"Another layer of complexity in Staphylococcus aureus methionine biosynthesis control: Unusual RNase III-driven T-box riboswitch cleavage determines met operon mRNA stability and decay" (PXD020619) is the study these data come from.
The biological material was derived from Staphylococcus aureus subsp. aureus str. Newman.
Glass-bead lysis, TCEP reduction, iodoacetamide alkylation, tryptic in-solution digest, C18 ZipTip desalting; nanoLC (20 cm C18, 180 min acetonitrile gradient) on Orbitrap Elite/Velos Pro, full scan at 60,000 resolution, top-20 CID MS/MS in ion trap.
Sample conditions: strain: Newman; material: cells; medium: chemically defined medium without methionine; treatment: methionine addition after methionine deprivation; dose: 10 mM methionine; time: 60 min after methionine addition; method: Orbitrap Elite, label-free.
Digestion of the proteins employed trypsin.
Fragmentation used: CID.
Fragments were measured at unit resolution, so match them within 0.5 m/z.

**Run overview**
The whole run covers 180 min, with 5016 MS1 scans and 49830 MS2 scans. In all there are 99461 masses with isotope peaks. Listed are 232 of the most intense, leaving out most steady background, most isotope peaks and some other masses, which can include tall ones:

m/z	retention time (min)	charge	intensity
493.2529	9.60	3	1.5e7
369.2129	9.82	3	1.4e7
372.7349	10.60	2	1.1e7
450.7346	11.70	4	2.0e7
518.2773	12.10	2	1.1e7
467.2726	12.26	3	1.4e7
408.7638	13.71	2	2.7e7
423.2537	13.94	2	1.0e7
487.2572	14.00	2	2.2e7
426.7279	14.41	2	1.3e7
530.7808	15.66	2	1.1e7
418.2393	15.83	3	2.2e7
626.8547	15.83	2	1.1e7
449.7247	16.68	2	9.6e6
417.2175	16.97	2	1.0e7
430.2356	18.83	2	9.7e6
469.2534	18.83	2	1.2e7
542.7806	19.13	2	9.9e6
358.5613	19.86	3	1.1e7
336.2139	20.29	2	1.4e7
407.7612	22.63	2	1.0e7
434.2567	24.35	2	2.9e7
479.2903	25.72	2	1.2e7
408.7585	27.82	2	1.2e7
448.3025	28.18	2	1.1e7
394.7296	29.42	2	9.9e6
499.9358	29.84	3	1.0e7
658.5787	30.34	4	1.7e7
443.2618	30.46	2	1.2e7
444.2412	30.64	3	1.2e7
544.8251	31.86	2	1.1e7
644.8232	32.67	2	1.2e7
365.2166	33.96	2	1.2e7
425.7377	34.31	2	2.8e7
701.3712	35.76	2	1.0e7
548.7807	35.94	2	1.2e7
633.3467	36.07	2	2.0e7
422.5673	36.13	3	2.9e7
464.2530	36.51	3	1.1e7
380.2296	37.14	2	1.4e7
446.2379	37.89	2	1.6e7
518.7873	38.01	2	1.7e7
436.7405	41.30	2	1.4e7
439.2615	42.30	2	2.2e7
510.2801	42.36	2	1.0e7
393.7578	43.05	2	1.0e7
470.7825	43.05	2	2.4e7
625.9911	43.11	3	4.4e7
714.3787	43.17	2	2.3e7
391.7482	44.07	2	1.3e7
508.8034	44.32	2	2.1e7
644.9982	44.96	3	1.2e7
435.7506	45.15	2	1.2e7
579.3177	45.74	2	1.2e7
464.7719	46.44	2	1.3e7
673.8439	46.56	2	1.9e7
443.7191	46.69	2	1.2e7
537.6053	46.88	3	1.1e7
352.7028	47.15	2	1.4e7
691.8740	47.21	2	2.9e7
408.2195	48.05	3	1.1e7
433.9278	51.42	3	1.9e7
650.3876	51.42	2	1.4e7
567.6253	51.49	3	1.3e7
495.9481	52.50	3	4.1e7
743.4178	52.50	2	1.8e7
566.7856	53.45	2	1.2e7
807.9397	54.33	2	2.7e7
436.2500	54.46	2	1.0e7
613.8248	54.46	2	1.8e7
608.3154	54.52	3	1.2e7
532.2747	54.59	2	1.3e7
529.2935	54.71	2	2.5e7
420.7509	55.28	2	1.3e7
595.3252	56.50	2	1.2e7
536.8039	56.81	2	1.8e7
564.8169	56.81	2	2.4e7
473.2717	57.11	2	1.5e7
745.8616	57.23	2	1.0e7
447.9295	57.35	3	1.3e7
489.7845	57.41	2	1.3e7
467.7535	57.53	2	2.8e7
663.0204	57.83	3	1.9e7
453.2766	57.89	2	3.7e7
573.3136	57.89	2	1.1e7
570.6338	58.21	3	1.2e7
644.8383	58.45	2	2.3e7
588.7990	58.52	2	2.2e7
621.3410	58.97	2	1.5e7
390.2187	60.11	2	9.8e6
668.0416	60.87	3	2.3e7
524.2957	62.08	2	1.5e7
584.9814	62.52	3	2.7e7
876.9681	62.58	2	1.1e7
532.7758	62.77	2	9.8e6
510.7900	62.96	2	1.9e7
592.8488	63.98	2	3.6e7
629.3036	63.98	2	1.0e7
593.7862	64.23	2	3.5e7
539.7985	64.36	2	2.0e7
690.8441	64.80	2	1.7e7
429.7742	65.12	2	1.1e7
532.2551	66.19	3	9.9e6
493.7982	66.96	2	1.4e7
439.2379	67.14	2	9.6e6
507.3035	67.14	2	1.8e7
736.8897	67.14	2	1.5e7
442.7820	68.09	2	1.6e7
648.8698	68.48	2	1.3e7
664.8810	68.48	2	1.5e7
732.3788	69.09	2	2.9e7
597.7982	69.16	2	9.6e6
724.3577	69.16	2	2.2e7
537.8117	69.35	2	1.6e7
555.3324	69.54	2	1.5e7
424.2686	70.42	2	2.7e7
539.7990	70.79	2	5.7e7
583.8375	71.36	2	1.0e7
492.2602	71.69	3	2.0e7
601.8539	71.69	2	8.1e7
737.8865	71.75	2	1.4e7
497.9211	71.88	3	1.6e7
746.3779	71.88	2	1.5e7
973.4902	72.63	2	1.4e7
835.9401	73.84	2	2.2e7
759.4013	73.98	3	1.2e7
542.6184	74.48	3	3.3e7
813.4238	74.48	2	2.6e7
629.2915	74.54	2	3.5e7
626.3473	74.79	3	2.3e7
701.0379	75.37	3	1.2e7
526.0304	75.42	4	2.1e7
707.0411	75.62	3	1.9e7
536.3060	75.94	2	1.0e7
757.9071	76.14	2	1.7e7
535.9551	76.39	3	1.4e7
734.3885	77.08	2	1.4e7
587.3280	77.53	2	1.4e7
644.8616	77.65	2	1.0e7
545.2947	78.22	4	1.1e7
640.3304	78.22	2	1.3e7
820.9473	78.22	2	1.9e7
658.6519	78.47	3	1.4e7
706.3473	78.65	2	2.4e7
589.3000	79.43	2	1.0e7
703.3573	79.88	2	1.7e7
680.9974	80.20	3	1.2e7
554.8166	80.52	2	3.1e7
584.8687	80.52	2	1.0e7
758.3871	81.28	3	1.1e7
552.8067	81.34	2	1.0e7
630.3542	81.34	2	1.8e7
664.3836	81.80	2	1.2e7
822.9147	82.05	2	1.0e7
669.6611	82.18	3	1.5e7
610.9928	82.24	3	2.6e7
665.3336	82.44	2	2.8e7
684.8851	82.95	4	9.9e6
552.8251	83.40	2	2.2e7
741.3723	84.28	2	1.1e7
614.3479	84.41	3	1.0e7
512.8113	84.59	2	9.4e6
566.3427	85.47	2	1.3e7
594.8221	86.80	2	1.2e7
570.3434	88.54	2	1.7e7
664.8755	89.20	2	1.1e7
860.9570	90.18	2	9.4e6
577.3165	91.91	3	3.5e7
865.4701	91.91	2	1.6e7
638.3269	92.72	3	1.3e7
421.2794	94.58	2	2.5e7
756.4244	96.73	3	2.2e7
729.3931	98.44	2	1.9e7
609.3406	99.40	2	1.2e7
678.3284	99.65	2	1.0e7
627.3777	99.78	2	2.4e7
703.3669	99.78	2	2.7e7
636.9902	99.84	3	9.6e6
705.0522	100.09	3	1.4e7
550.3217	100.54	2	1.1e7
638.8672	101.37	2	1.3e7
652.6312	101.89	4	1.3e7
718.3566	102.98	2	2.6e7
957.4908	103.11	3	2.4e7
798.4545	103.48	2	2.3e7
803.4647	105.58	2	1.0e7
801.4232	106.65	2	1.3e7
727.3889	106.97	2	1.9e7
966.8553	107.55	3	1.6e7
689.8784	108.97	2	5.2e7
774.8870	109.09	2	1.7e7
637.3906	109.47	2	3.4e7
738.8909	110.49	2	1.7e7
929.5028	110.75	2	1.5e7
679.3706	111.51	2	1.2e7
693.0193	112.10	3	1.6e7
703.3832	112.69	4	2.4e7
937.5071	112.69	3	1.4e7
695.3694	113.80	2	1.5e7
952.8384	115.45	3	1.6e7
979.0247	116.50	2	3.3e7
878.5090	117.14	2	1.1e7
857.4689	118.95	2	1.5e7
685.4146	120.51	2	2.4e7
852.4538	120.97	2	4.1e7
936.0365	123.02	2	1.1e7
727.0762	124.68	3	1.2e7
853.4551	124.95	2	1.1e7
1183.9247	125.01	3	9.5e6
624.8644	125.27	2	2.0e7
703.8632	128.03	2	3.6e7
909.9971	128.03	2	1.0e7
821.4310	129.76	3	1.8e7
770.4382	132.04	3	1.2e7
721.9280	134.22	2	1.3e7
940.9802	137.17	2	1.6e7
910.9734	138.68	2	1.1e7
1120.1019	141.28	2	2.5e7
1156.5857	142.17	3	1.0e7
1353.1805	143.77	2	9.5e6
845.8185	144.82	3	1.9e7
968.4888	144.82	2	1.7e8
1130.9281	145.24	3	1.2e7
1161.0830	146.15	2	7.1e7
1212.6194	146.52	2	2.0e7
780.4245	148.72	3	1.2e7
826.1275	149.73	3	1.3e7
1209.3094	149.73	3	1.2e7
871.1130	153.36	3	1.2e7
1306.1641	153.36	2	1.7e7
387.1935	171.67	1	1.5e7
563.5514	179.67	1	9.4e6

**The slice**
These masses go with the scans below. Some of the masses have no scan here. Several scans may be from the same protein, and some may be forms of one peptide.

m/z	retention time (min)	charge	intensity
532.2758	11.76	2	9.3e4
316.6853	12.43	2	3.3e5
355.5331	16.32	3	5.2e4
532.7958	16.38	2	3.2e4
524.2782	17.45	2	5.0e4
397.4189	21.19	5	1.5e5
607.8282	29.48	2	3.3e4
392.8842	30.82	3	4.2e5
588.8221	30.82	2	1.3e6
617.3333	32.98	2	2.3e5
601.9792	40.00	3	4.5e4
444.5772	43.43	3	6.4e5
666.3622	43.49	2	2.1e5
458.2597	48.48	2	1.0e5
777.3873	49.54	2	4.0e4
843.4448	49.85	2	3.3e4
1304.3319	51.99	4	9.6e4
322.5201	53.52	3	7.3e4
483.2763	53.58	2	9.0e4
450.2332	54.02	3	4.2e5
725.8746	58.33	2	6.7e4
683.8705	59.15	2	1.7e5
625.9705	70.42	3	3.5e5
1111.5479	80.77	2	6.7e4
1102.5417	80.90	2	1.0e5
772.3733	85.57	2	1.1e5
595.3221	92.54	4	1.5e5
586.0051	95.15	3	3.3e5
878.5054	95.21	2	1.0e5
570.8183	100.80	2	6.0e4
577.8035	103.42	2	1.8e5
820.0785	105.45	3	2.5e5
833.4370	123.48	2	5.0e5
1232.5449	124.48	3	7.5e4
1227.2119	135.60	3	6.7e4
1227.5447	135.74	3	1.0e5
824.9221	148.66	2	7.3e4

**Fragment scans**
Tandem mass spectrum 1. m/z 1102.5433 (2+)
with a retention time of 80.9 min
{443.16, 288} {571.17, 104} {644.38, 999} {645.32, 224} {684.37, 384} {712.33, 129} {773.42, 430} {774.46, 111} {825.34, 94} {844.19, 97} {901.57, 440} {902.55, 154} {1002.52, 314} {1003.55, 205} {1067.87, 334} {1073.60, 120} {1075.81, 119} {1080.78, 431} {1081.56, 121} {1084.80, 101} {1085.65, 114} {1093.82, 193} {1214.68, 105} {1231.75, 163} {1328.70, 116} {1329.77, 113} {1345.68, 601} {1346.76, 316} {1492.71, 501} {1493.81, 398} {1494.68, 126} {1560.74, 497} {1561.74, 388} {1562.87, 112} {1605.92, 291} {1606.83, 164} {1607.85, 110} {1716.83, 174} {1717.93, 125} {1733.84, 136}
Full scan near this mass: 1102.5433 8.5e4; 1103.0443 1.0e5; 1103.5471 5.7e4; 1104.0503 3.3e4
Sequence: unidentified

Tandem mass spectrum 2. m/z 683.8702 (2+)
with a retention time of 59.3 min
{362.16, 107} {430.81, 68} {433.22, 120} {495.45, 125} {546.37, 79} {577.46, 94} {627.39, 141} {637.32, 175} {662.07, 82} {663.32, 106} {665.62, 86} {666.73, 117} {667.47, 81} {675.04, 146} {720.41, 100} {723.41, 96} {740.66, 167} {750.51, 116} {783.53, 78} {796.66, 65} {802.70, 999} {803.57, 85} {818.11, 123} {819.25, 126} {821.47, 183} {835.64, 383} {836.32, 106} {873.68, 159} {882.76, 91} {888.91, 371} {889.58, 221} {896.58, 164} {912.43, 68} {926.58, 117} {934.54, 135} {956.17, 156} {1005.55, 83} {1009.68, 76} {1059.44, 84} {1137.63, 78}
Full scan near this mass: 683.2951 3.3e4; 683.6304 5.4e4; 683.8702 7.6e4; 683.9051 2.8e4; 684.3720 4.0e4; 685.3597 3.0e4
Sequence: (pyro)-QLHALTTTVGQSK
Confidence: 0.90
Other possibilities: none
Labelled peaks: 362.16: b3 or y3, 433.22: b4, 546.37: b5, 675.04: prec-H2O^2, 720.41: y7, 821.47: y8, 934.54: y9, 1005.55: y10 or b10

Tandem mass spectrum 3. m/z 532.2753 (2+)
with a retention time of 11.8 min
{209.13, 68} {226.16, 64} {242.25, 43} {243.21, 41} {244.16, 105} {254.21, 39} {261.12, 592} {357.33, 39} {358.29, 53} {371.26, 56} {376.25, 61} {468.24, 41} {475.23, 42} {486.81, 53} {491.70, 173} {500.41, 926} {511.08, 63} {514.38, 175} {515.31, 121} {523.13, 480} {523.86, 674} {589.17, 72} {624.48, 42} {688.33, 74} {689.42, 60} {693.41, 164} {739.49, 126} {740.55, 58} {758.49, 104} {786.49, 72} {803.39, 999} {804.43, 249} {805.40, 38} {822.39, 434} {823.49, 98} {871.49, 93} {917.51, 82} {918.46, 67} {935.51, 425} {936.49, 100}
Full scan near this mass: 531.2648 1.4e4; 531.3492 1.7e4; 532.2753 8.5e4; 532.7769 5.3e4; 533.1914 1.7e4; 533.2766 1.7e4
Sequence: KIEAM(ox)VDNK
Confidence: 0.99
Other possibilities: none
Labelled peaks: 242.25: b2, 244.16: y2-NH3, 261.12: y2, 358.29: y3-H2O, 371.26: b3, 376.25: y3, 468.24: y8^2, 475.23: y4, 523.13: prec-H2O^2, 589.17: b5, 688.33: b6, 693.41: y6, 786.49: b7-NH3, 803.39: b7, 804.43: b7+i, 822.39: y7, 823.49: y7+i, 917.51: b8, 935.51: y8, 936.49: y8+i

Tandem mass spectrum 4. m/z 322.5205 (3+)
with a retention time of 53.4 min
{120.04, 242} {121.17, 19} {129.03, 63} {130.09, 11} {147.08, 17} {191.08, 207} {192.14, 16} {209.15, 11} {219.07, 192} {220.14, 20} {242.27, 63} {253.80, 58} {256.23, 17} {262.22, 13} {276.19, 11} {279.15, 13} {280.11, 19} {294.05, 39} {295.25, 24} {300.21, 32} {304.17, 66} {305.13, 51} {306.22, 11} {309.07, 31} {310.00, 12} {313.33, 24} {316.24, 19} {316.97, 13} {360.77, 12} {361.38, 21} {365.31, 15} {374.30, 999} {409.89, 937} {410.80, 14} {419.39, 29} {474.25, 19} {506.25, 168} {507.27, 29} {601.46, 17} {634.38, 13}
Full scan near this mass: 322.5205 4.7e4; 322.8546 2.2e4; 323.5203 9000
Sequence: FALKPFDK
Confidence: 0.99
Other possibilities: none
Labelled peaks: 120.04: immonium F, 129.03: y1-H2O, 191.08: a2, 219.07: b2, 253.80: y4^2, 304.17: a3, 374.30: y6^2, 409.89: y7^2, 506.25: y4, 507.27: y4+i

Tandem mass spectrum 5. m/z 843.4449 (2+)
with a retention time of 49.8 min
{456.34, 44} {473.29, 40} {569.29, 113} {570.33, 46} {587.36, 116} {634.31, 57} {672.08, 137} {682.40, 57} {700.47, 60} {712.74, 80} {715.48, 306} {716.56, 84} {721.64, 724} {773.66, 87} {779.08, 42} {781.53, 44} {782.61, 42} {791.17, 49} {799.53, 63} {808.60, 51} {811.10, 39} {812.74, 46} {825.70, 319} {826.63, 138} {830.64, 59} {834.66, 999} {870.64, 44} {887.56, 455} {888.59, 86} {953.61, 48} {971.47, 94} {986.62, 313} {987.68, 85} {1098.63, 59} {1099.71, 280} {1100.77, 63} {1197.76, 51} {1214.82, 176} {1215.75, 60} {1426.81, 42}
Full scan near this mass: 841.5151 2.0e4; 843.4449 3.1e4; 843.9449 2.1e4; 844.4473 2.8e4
Sequence: EDVKDIVGDKNAINR
Confidence: 0.99
Other possibilities: none
Labelled peaks: 456.34: y4-NH3, 473.29: y4, 569.29: b5-H2O, 587.36: b5 or y5, 672.08: y12^2, 682.40: b6-H2O, 700.47: b6, 712.74: y13-H2O^2, 715.48: y6, 716.56: y6+i, 721.64: y13^2, 779.08: y14^2, 781.53: b7-H2O, 799.53: b7, 830.64: y7, 834.66: prec-H2O^2, 870.64: y8-NH3, 887.56: y8, 888.59: y8+i, 953.61: b9-H2O, 971.47: b9, 986.62: y9, 987.68: y9+i, 1099.71: y10, 1100.77: y10+i, 1197.76: y11-NH3, 1214.82: y11, 1215.75: y11+i

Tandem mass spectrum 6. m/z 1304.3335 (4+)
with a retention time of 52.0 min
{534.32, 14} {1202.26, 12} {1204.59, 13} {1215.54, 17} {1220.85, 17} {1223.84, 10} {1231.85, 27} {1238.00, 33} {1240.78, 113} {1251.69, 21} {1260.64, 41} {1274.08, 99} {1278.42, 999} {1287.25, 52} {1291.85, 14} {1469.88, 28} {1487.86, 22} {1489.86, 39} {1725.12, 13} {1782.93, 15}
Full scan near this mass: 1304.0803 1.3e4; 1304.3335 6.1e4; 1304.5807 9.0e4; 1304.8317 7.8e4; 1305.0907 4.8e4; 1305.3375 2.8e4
Sequence: no confident match

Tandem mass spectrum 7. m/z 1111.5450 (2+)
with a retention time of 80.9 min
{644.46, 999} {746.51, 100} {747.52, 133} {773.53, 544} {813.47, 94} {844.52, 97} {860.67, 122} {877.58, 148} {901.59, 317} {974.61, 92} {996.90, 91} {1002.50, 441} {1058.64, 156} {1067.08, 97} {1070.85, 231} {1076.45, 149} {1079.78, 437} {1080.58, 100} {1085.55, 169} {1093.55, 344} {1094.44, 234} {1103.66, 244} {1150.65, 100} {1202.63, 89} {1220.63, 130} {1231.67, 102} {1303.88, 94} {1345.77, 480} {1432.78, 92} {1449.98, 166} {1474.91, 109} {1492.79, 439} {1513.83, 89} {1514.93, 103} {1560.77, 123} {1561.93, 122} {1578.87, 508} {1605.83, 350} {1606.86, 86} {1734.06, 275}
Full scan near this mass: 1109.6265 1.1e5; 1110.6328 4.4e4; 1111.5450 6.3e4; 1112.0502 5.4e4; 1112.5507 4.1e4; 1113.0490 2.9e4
Sequence: M(ox)GGNIQLFNQTTGAEPTASIR
Confidence: 0.99
Other possibilities: none
Labelled peaks: 644.46: y6, 773.53: y7, 844.52: y8, 877.58: b8, 901.59: y9, 974.61: b9-NH3, 1002.50: y10, 1103.66: y11, 1202.63: b11-H2O, 1220.63: b11, 1231.67: y12, 1345.77: y13, 1432.78: b14-NH3, 1474.91: y14-H2O, 1492.79: y14, 1560.77: b15-H2O, 1561.93: b15-H2O+i, 1578.87: b15, 1605.83: y15, 1606.86: y15+i, 1734.06: y16

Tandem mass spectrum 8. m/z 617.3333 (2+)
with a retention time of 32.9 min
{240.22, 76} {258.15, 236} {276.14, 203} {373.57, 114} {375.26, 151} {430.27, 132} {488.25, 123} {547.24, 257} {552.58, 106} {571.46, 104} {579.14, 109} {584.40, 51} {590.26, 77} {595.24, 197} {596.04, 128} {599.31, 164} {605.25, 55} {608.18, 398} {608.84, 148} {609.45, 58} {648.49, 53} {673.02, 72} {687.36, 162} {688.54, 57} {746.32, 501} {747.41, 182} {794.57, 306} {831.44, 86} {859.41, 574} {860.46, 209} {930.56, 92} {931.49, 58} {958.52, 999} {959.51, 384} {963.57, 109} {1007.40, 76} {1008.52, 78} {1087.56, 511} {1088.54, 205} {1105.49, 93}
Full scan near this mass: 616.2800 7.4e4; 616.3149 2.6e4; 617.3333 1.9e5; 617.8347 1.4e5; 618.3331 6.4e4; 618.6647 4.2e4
Sequence: (cam)-GRFEAQLVEK
Confidence: 0.60
Other possibilities: none
Labelled peaks: 258.15: y2-H2O, 276.14: y2, 375.26: y3, 430.27: b7^2, 488.25: y4, 547.24: b4, 590.26: a5, 599.31: y5-NH3, 608.18: prec-H2O^2, 687.36: y6, 688.54: y6+i, 746.32: b6, 747.41: b6+i, 831.44: a7, 859.41: b7, 860.46: b7+i, 958.52: b8, 959.51: b8+i, 963.57: y8, 1087.56: b9, 1088.54: b9+i

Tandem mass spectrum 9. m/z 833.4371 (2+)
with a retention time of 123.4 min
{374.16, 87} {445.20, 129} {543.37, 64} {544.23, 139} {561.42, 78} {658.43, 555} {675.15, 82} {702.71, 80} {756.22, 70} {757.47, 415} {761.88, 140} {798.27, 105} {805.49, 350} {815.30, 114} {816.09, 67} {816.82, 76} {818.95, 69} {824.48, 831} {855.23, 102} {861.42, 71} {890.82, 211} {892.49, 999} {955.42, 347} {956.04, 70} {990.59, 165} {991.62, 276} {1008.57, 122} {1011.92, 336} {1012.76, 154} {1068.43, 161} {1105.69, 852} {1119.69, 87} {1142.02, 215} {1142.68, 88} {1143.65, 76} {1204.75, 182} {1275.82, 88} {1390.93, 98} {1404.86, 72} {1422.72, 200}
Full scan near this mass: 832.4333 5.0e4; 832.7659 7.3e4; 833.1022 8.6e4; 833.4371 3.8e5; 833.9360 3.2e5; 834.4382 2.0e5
Sequence: QFDAVNVSFPGFLPK
Confidence: 0.99
Other possibilities: none
Labelled peaks: 374.16: b3-NH3, 445.20: b4-NH3, 544.23: b5-NH3, 658.43: y6, 757.47: b7-NH3, 805.49: y7, 824.48: prec-H2O^2, 861.42: b8, 892.49: y8, 990.59: b9-H2O, 991.62: y9, 1008.57: b9, 1105.69: y10, 1204.75: y11, 1275.82: y12, 1390.93: y13, 1404.86: b13-H2O, 1422.72: b13

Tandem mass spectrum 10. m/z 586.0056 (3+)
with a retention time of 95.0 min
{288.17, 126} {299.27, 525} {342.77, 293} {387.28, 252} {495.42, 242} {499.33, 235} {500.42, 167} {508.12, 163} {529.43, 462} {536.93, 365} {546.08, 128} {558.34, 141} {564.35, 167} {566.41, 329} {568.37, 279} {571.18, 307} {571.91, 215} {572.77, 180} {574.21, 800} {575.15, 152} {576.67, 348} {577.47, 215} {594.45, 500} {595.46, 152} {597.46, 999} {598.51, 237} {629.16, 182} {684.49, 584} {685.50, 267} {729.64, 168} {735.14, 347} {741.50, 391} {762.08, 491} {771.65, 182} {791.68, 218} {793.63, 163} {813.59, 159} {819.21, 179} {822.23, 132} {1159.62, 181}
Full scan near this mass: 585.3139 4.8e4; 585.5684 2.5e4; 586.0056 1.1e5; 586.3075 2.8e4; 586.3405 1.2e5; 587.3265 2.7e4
Sequence: KGIPVVFSDESPIVIR
Confidence: 0.99
Other possibilities: none
Labelled peaks: 288.17: y2, 299.27: b3, 342.77: y6^2, 387.28: y3, 495.42: b5, 499.33: y9-H2O^2, 500.42: y4, 536.93: b10^2, 566.41: a6, 594.45: b6, 595.46: b6+i, 597.46: y5, 598.51: y5+i, 629.16: b12^2, 684.49: y6, 729.64: y13^2, 735.14: b14^2, 741.50: b7, 791.68: b15^2, 813.59: y7, 1159.62: b11

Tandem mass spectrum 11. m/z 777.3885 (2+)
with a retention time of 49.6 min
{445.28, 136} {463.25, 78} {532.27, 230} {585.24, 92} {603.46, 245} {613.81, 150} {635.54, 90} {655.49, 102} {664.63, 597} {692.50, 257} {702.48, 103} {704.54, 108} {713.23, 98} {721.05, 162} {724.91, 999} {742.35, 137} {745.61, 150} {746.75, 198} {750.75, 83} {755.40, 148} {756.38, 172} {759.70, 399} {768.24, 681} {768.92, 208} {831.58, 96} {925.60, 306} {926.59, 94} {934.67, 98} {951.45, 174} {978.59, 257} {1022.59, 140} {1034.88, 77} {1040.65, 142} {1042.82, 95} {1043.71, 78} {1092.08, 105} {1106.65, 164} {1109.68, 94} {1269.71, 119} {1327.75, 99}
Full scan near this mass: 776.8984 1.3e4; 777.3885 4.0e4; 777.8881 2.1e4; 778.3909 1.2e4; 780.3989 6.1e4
Sequence: GINYQM(ox)EVASAQVK
Confidence: 0.99
Other possibilities: none
Labelled peaks: 445.28: y4, 532.27: y5, 603.46: y6, 635.54: y11^2, 692.50: y12^2, 702.48: y7, 768.24: prec-H2O^2, 831.58: y8, 951.45: b8, 978.59: y9, 1022.59: b9, 1106.65: y10, 1109.68: b10, 1269.71: y11

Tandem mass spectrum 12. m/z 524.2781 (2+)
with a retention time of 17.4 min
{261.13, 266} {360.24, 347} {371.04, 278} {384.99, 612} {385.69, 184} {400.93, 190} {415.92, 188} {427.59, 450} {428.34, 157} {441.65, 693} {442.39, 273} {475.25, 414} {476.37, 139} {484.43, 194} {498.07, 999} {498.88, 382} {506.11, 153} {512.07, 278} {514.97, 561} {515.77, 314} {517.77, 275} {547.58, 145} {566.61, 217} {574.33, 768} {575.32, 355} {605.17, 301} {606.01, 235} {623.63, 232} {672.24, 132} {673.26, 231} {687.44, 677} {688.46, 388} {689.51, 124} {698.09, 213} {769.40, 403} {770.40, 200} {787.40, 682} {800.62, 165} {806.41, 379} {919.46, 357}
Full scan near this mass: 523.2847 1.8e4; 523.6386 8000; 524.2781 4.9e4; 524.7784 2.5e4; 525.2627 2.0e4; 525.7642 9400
Compared with scan 3, the neutral mass is about 15.99 Da lighter. Recurring here: scan 3's y2 and y4. Moved by the same mass: that scan's b6 to 672.24, b7 to 787.40, y7 to 806.41, y8 to 919.46.
Sequence: KIEAMVDNK
Confidence: 0.99
Other possibilities: none
Labelled peaks: 261.13: y2, 442.39: b4 or b8-H2O^2, 475.25: y4, 476.37: y4+i, 514.97: prec-H2O^2, 672.24: b6, 769.40: b7-H2O, 787.40: b7, 806.41: y7, 919.46: y8

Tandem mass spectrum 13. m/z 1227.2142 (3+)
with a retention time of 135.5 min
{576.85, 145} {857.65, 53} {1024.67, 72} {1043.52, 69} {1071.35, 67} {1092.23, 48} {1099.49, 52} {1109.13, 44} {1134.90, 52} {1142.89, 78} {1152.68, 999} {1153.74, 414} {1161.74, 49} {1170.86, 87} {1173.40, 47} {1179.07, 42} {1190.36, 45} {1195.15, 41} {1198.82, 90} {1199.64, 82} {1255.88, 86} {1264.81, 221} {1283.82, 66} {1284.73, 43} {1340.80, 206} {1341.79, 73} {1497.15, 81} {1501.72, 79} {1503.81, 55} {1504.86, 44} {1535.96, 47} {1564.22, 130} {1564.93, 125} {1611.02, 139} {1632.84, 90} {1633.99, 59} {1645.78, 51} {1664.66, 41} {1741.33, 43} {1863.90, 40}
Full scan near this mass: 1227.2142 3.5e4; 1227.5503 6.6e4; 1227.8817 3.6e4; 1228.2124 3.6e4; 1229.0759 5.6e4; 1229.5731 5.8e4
Sequence: AQGNDEAHEM(ox)DEDYIEALEYGMPPTGGLGIGIDR
Confidence: 0.90
Other possibilities: none
Labelled peaks: 576.85: y12^2, 857.65: y9, 1024.67: b18^2, 1099.49: b10, 1152.68: y12, 1153.74: y12+i, 1161.74: b20-H2O^2, 1170.86: b20^2, 1198.82: b21^2, 1255.88: b22-H2O^2 or b22-NH3^2, 1264.81: b22^2, 1283.82: y13, 1284.73: y13+i, 1340.80: y14, 1341.79: y14+i, 1503.81: y15, 1504.86: y15+i, 1611.02: b30^2, 1632.84: y16, 1633.99: y16+i, 1863.90: b16

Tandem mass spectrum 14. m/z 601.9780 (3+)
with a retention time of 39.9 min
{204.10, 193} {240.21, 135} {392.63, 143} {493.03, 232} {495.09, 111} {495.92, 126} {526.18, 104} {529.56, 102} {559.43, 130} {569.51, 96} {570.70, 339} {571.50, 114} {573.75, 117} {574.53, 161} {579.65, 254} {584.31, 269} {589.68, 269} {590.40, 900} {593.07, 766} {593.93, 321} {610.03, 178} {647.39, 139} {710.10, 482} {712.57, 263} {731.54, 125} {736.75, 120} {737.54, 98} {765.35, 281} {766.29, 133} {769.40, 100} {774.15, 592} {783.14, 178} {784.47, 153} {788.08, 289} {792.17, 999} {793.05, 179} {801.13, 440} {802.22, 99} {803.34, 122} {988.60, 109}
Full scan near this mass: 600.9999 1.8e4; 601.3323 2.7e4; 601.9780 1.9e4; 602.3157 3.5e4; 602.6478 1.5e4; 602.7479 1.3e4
Sequence: EKQSLAYSIHSQIDGK
Confidence: 0.99
Other possibilities: none
Labelled peaks: 204.10: y2, 240.21: b2-H2O, 493.03: y9^2, 574.53: y10^2, 579.65: b10^2, 610.03: y11^2, 647.39: y6, 710.10: y13^2, 774.15: y14^2, 784.47: y7, 792.17: b14-H2O^2, 801.13: b14^2, 803.34: b7-NH3

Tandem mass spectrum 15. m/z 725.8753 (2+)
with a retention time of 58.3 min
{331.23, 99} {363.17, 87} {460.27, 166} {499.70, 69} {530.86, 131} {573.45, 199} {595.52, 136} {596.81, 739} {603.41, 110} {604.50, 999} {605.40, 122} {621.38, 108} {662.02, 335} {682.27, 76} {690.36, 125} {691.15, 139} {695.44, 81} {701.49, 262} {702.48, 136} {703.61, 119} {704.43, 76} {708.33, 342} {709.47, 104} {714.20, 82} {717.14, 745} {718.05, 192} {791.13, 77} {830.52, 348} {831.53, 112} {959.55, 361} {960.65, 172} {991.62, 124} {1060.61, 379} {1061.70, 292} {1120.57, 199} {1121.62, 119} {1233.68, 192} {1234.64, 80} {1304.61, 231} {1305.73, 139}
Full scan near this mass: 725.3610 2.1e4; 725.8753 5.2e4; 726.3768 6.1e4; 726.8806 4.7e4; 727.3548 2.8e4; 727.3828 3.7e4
Sequence: AGDFTEEKLELAK
Confidence: 0.99
Other possibilities: none
Labelled peaks: 331.23: y3, 363.17: a4, 460.27: y4, 530.86: y9^2, 573.45: y5, 595.52: y10-H2O^2, 604.50: y10^2, 621.38: b6, 662.02: y11^2, 690.36: y12^2, 701.49: y6, 702.48: y6+i, 717.14: prec-H2O^2, 830.52: y7, 831.53: y7+i, 959.55: y8, 960.65: y8+i, 991.62: b9, 1060.61: y9, 1061.70: y9+i, 1120.57: b10, 1121.62: b10+i, 1233.68: b11, 1234.64: b11+i, 1304.61: b12, 1305.73: b12+i

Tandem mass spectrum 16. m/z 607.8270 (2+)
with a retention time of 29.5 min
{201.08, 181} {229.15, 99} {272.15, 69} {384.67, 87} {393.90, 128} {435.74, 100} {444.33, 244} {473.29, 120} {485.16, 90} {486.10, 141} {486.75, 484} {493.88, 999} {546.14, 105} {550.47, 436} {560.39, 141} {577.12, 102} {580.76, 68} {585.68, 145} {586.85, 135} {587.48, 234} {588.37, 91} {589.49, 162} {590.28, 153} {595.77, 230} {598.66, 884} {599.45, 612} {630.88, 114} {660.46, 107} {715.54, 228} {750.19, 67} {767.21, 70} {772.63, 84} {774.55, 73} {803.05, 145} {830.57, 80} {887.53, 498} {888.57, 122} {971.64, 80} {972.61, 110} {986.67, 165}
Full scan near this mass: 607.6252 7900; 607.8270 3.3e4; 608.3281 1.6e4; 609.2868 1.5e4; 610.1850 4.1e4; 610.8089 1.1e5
Against scan 5, the neutral mass is about 471.24 Da lighter. The peaks in common include that scan's y4, y6, y7, y8 and y9. Shifted by that mass: scan 5's b6 to 229.15 (b2 here).
Sequence: DIVGDKNAINR
Confidence: 0.99
Other possibilities: none
Labelled peaks: 201.08: a2, 229.15: b2, 272.15: y2-NH3, 444.33: y8^2, 473.29: y4, 493.88: y9^2, 550.47: y10^2, 587.48: y5, 588.37: y5+i, 598.66: prec-H2O^2, 715.54: y6, 830.57: y7, 887.53: y8, 888.57: y8+i, 986.67: y9

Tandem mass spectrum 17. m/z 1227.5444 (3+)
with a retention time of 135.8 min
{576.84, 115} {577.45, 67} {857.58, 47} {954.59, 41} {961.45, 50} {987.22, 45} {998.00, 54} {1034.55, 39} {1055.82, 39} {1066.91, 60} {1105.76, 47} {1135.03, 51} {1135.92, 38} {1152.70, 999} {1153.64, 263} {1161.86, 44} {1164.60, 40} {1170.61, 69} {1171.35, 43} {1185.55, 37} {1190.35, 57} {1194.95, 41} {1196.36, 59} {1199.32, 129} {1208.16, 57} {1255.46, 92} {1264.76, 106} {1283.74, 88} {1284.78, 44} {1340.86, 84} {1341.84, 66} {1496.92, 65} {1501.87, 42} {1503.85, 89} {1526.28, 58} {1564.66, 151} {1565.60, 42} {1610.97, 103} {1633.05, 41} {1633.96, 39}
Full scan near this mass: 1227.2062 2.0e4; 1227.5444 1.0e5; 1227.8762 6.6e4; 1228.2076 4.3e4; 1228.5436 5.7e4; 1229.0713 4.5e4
Sequence: AQGNDEAHEM(ox)DEDYIEALEYGMPPTGGLGIGIDR picked at isotope +1
Confidence: 0.45
Other possibilities: AQGN(deam)DEAHEM(ox)DEDYIEALEYGMPPTGGLGIGIDR, probability 0.05
Labelled peaks, assuming the first: 576.84: y12^2, 857.58: y9, 1152.70: y12, 1153.64: y12+i, 1170.61: b20^2, 1199.32: b21^2, 1255.46: b22-H2O^2, 1264.76: b22^2, 1283.74: y13, 1284.78: y13+i, 1340.86: y14, 1341.84: y14+i, 1503.85: y15, 1610.97: b30^2

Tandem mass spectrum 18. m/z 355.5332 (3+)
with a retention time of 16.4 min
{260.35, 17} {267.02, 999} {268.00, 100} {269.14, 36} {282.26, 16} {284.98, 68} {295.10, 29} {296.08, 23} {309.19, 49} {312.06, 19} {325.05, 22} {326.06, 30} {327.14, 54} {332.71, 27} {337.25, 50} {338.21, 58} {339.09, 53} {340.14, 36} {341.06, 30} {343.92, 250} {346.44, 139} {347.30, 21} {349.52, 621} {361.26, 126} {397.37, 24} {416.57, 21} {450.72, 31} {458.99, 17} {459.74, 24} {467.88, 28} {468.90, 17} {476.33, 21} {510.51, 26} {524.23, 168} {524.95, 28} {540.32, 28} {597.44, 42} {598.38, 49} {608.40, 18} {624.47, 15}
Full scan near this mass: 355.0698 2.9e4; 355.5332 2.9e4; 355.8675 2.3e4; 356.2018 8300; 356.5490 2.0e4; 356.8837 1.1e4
Sequence: QSQPNIHIK
Confidence: 0.99
Other possibilities: none
Labelled peaks: 343.92: b3, 349.52: prec-H2O^3, 361.26: y6^2, 397.37: y3, 624.47: y5

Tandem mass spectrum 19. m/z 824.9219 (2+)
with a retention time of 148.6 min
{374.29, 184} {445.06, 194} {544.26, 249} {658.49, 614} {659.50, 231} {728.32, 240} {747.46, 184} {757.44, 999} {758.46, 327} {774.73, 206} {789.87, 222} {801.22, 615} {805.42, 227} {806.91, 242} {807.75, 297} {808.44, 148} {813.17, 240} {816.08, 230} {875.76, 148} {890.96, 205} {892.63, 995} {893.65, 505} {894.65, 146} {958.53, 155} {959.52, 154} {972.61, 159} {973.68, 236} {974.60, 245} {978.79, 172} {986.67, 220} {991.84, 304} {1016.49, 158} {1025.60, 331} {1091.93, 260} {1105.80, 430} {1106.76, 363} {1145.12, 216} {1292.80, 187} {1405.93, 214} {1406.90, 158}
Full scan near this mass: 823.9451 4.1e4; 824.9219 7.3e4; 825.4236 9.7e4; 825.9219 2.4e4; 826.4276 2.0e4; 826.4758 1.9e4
Against scan 9, the neutral mass is about 17.03 Da lighter. The peaks in common include scan 9's y7, y8, y9 and y10. Shifted by that mass: that scan's b13 to 1405.93.
Sequence: (pyro)-QFDAVNVSFPGFLPK
Confidence: 0.99
Other possibilities: none
Labelled peaks: 374.29: b3, 445.06: b4, 544.26: b5, 658.49: y6 or b6, 757.44: b7, 758.46: b7+i, 805.42: y7, 816.08: prec-H2O^2, 892.63: y8, 893.65: y8+i, 973.68: y9-H2O or b9-H2O, 974.60: b9-NH3 or y9-NH3, 991.84: y9, 1105.80: y10, 1106.76: y10+i, 1292.80: b12, 1405.93: b13, 1406.90: b13+i

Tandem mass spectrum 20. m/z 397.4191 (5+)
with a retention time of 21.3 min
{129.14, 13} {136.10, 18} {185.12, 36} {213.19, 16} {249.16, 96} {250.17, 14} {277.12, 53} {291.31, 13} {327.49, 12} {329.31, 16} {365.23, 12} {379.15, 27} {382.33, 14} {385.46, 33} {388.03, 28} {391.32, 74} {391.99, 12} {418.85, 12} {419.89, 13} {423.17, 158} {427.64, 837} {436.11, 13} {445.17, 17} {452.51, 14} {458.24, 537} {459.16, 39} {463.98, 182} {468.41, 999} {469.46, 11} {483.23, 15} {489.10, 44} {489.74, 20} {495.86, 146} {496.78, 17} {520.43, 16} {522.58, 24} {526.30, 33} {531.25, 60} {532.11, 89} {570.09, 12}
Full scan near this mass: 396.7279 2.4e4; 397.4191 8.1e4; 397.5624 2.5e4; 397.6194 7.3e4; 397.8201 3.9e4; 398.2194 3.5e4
Sequence: unassigned

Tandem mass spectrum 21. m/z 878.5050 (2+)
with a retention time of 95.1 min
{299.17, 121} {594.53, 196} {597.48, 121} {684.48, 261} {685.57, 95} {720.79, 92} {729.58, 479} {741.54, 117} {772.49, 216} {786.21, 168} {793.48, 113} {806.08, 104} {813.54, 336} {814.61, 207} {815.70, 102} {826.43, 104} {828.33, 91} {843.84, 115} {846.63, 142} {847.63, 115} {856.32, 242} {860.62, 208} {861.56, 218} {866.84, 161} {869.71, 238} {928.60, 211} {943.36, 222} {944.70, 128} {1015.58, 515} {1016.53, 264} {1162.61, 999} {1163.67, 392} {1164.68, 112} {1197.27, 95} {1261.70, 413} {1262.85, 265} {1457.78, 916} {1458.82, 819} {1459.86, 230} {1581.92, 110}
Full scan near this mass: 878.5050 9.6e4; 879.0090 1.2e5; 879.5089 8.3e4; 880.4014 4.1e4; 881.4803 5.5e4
Same neutral mass as scan 10, at another charge and at about the same time. Shared peaks include scan 10's b3, b6, b7, y5, y6, y7 and y13^2.
Sequence: KGIPVVFSDESPIVIR
Confidence: 0.99
Other possibilities: none
Labelled peaks: 299.17: b3, 594.53: b6, 597.48: y5, 684.48: y6, 685.57: y6+i, 729.58: y13^2, 741.54: b7, 786.21: y14^2, 813.54: y7, 869.71: prec-H2O^2, 928.60: y8, 1015.58: y9, 1016.53: y9+i, 1162.61: y10, 1163.67: y10+i, 1261.70: y11, 1262.85: y11+i, 1457.78: y13, 1458.82: y13+i, 1581.92: b15

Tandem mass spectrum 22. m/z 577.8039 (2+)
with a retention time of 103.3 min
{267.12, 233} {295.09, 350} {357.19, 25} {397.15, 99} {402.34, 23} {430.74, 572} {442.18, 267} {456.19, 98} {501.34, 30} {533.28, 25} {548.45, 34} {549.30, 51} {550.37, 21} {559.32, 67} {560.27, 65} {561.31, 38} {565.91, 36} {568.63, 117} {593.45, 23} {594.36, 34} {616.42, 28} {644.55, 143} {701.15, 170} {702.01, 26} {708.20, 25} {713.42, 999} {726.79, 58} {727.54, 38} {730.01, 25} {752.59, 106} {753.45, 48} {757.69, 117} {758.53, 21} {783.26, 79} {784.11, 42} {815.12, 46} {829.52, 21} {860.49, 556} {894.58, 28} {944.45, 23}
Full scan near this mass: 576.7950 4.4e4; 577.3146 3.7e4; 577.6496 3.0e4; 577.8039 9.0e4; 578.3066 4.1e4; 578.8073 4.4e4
Sequence: FFFPDVQVR
Confidence: 0.99
Other possibilities: none
Labelled peaks: 267.12: a2, 295.09: b2, 357.19: y6^2, 402.34: y3, 430.74: y7^2, 442.18: b3, 501.34: y4, 568.63: prec-H2O^2, 616.42: y5, 713.42: y6, 860.49: y7

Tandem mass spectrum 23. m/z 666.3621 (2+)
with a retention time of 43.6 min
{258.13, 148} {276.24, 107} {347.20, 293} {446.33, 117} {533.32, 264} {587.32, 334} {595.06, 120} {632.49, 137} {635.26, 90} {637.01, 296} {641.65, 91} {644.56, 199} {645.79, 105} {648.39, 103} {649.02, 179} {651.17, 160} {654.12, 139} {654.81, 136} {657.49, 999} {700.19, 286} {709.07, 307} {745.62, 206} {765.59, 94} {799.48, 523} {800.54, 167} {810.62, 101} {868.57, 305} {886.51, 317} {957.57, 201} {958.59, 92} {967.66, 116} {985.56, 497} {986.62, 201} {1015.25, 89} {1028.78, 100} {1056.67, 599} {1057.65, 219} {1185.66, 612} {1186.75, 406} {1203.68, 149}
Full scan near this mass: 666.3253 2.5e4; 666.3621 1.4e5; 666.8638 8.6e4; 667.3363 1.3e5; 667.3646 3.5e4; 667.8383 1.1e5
Sequence: VSREDIVSVAEK
Confidence: 0.99
Other possibilities: none
Labelled peaks: 258.13: y2-H2O, 276.24: y2, 347.20: y3, 446.33: y4, 533.32: y5, 587.32: b5, 632.49: y6, 657.49: prec-H2O^2, 745.62: y7, 799.48: b7, 800.54: b7+i, 868.57: b8-H2O, 886.51: b8, 957.57: a9, 985.56: b9, 986.62: b9+i, 1056.67: b10, 1057.65: b10+i, 1185.66: b11, 1186.75: b11+i

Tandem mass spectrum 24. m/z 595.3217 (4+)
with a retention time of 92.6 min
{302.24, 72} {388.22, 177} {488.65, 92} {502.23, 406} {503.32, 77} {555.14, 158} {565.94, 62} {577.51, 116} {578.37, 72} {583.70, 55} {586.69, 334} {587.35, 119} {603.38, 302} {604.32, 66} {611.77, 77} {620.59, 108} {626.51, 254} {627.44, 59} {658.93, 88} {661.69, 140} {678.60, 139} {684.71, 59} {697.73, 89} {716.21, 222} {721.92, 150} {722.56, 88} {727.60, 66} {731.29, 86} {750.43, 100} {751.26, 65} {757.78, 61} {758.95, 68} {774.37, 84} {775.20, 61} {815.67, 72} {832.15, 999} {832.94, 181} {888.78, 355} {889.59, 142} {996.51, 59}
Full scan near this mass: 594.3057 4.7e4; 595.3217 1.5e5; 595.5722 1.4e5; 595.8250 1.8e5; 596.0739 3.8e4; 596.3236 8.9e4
Sequence: TNIGHIILIDKDDVDITNVNR
Confidence: 0.99
Other possibilities: none
Labelled peaks: 302.24: y5^2, 388.22: y3, 488.65: b9^2, 502.23: y4, 503.32: y4+i, 555.14: b15^3, 603.38: y5, 604.32: y5+i, 626.51: b17^3, 697.73: b19^3, 721.92: y19^3, 731.29: b7-H2O, 758.95: y13^2, 774.37: b14^2, 815.67: y14^2, 832.15: b15^2, 888.78: b16^2

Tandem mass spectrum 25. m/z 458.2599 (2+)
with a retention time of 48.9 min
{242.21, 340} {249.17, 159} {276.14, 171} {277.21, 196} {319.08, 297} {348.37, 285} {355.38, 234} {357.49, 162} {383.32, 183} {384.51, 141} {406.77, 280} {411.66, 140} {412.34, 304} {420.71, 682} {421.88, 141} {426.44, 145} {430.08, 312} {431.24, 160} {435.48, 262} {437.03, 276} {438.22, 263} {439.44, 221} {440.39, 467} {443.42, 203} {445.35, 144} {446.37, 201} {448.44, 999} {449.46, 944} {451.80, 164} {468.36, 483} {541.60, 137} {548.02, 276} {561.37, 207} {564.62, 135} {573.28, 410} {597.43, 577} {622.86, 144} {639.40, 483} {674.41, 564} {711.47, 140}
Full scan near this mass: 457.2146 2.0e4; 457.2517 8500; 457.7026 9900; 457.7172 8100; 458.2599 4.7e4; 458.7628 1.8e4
Sequence: LKLLENEG
Confidence: 0.99
Other possibilities: none
Labelled peaks: 242.21: b2, 319.08: y3, 355.38: b3, 448.44: y4, 468.36: b4, 561.37: y5, 597.43: b5, 674.41: y6, 711.47: b6

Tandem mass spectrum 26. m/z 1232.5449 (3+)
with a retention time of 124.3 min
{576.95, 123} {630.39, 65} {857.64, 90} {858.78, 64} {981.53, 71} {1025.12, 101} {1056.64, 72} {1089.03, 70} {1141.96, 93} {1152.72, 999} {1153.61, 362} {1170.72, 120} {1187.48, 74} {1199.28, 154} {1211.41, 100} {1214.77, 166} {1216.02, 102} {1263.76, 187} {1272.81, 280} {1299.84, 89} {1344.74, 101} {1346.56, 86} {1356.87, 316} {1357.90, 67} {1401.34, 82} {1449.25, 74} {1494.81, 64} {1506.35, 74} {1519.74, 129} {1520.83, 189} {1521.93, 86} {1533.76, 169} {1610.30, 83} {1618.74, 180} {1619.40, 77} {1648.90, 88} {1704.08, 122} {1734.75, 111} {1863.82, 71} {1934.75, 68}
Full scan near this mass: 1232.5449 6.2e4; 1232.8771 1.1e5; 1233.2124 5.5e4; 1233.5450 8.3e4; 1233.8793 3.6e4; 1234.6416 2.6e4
Relative to scan 13, this peptide measures about 15.99 Da heavier. The peaks in common include scan 13's b16, b20^2, b21^2, y9, y12 and y12^2. Moved by the same mass, divided by the ion's charge: that scan's b22^2 to 1272.81, b30^2 to 1618.74, y13 to 1299.84, y14 to 1356.87, y15 to 1519.74.
Sequence: AQGNDEAHEM(ox)DEDYIEALEYGM(ox)PPTGGLGIGIDR
Confidence: 0.90
Other possibilities: none
Labelled peaks: 576.95: y12^2, 630.39: y6, 857.64: y9, 858.78: y9+i, 981.53: y19^2, 1089.03: b19^2, 1152.72: y12, 1153.61: y12+i, 1170.72: b20^2, 1199.28: b21^2, 1263.76: b22-H2O^2, 1272.81: b22^2, 1299.84: y13, 1356.87: y14, 1357.90: y14+i, 1519.74: y15, 1533.76: b28^2, 1618.74: b30^2, 1648.90: y16, 1704.08: b32^2, 1734.75: b15, 1863.82: b16, 1934.75: b17

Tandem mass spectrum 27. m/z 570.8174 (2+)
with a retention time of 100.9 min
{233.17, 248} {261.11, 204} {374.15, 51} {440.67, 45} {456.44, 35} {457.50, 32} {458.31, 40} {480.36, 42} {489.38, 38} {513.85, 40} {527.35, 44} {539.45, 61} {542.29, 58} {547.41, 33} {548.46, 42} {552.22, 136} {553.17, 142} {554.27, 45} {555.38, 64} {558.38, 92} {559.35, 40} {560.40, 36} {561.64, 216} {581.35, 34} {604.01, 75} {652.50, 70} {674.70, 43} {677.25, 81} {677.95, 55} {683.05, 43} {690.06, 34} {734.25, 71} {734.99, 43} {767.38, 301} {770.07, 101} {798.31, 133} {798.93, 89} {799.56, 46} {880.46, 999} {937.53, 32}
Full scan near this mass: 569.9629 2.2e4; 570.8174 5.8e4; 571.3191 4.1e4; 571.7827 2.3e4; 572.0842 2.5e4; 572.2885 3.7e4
Sequence: FILDATYLGK
Confidence: 0.99
Other possibilities: none
Labelled peaks: 233.17: a2, 261.11: b2, 374.15: b3, 480.36: y4, 489.38: b4, 542.29: b5-H2O, 561.64: prec-H2O^2, 581.35: y5, 652.50: y6, 767.38: y7, 880.46: y8, 937.53: b8

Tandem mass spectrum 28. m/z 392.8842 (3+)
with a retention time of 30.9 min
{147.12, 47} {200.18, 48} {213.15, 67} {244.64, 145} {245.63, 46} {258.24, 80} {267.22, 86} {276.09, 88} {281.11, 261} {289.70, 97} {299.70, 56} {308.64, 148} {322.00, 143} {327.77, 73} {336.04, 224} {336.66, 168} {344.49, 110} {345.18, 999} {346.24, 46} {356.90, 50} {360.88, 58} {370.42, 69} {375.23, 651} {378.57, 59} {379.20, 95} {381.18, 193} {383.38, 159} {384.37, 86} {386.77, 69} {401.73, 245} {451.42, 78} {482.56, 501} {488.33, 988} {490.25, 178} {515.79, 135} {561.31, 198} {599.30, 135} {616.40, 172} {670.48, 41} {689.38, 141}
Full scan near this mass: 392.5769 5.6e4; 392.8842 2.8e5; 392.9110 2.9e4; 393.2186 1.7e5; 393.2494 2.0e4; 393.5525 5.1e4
Sequence: GRFEAQLVEK
Confidence: 0.99
Other possibilities: none
Labelled peaks: 147.12: y1, 244.64: y4^2, 258.24: y2-H2O, 276.09: y2, 281.11: b5^2, 299.70: y5-H2O^2, 308.64: y5^2, 336.66: b6-NH3^2 or b6-H2O^2, 344.49: y6^2, 345.18: b6^2, 375.23: y3, 401.73: b7^2, 451.42: b8^2, 482.56: y8^2, 488.33: y4, 490.25: b4, 515.79: b9^2, 561.31: b5, 616.40: y5, 670.48: y6-NH3, 689.38: b6

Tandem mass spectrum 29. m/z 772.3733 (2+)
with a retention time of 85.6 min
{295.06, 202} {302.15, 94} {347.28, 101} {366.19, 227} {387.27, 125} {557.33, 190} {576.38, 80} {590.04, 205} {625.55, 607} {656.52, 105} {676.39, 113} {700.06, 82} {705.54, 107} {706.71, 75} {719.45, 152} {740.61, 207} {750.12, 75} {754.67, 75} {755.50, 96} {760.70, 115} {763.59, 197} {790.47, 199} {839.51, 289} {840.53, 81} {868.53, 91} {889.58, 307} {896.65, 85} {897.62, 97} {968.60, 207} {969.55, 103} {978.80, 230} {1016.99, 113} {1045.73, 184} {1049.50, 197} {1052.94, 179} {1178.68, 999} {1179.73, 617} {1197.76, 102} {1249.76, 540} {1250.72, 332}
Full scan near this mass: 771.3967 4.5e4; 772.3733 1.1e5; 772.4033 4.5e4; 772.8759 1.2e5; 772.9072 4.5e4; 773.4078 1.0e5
Sequence: FM(ox)APLEYDTITAR
Confidence: 0.99
Other possibilities: none
Labelled peaks: 295.06: b2, 347.28: y3, 366.19: b3, 576.38: b5, 590.04: y10^2, 625.55: y11^2, 676.39: y6, 705.54: b6, 763.59: prec-H2O^2, 839.51: y7, 840.53: y7+i, 868.53: b7, 968.60: y8, 969.55: y8+i, 1178.68: y10, 1179.73: y10+i, 1197.76: b10, 1249.76: y11, 1250.72: y11+i

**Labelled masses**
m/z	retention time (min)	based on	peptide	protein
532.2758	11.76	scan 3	KIEAM(ox)VDNK	Uncharacterized protein (A0A0H3KCG1)
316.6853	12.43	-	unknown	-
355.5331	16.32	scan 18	QSQPNIHIK	Uncharacterized protein (A0A0H3KCG1)
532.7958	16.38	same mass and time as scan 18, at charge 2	QSQPNIHIK	Uncharacterized protein (A0A0H3KCG1)
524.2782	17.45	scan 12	KIEAMVDNK	Uncharacterized protein (A0A0H3KCG1)
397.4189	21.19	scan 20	unknown	-
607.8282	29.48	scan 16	DIVGDKNAINR	HesA/MoeB(Molybdopterin biosynthesis)/ThiF family protein (A0A0H3K8V9)
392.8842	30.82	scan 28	GRFEAQLVEK	lysS
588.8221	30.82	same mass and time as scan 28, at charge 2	GRFEAQLVEK	lysS
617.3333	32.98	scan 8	(cam)-GRFEAQLVEK (uncertain)	lysS, if the peptide is right
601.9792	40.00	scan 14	EKQSLAYSIHSQIDGK	Uncharacterized protein (A0A0H3KCG1)
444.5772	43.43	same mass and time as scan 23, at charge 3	VSREDIVSVAEK	Uncharacterized protein (A0A0H3KCG1)
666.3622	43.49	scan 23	VSREDIVSVAEK	Uncharacterized protein (A0A0H3KCG1)
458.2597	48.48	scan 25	LKLLENEG	aroA
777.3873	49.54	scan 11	GINYQM(ox)EVASAQVK	aroA
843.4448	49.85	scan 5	EDVKDIVGDKNAINR	HesA/MoeB(Molybdopterin biosynthesis)/ThiF family protein (A0A0H3K8V9)
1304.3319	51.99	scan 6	unknown	-
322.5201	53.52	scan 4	FALKPFDK	Uncharacterized protein (A0A0H3KCG1)
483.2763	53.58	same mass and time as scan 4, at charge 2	FALKPFDK	Uncharacterized protein (A0A0H3KCG1)
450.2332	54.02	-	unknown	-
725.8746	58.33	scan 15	AGDFTEEKLELAK	Uncharacterized protein (A0A0H3KCG1)
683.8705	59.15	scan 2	(pyro)-QLHALTTTVGQSK	HesA/MoeB(Molybdopterin biosynthesis)/ThiF family protein (A0A0H3K8V9)
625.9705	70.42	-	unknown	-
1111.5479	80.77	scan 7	M(ox)GGNIQLFNQTTGAEPTASIR	aroA
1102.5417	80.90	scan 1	unknown	-
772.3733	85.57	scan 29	FM(ox)APLEYDTITAR	Uncharacterized protein (A0A0H3KCG1)
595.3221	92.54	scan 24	TNIGHIILIDKDDVDITNVNR	HesA/MoeB(Molybdopterin biosynthesis)/ThiF family protein (A0A0H3K8V9)
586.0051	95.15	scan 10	KGIPVVFSDESPIVIR	HesA/MoeB(Molybdopterin biosynthesis)/ThiF family protein (A0A0H3K8V9)
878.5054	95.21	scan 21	KGIPVVFSDESPIVIR	HesA/MoeB(Molybdopterin biosynthesis)/ThiF family protein (A0A0H3K8V9)
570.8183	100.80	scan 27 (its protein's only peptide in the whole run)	FILDATYLGK	lacG (rests on one peptide)
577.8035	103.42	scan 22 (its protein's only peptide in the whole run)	FFFPDVQVR	bglA (rests on one peptide)
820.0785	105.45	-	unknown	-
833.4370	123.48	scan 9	QFDAVNVSFPGFLPK	aroA
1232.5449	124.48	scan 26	AQGNDEAHEM(ox)DEDYIEALEYGM(ox)PPTGGLGIGIDR	lysS
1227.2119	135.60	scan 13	AQGNDEAHEM(ox)DEDYIEALEYGMPPTGGLGIGIDR	lysS
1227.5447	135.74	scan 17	AQGNDEAHEM(ox)DEDYIEALEYGMPPTGGLGIGIDR picked at isotope +1 (only a guess)	lysS, if the peptide is right
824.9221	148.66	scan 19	(pyro)-QFDAVNVSFPGFLPK	aroA

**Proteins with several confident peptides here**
- Scans 2, 5, 10, 16, 21 and 24: 5 peptides of HesA/MoeB(Molybdopterin biosynthesis)/ThiF family protein (NWMN_1530, A0A0H3K8V9). These scans cover residues 44-77 and 185-215 of its 257 residues.
- Scans 3, 4, 12, 14, 15, 18, 23 and 29: 7 peptides of Uncharacterized protein (NWMN_1187, A0A0H3KCG1). These scans cover residues 4-12, 28-40, 140-148, 219-226, 294-309, 340-352 and 395-406 of its 421 residues.
- Scans 7, 9, 11, 19 and 25: 4 peptides of 3-phosphoshikimate 1-carboxyvinyltransferase (aroA, A6QH15). These scans cover residues 158-171, 275-295 and 410-432 of its 432 residues.
- Scans 13, 26 and 28: 2 peptides of Lysine--tRNA ligase (lysS, P67609). These scans cover residues 429-472 of its 495 residues. Scans 8 and 17 may belong here too.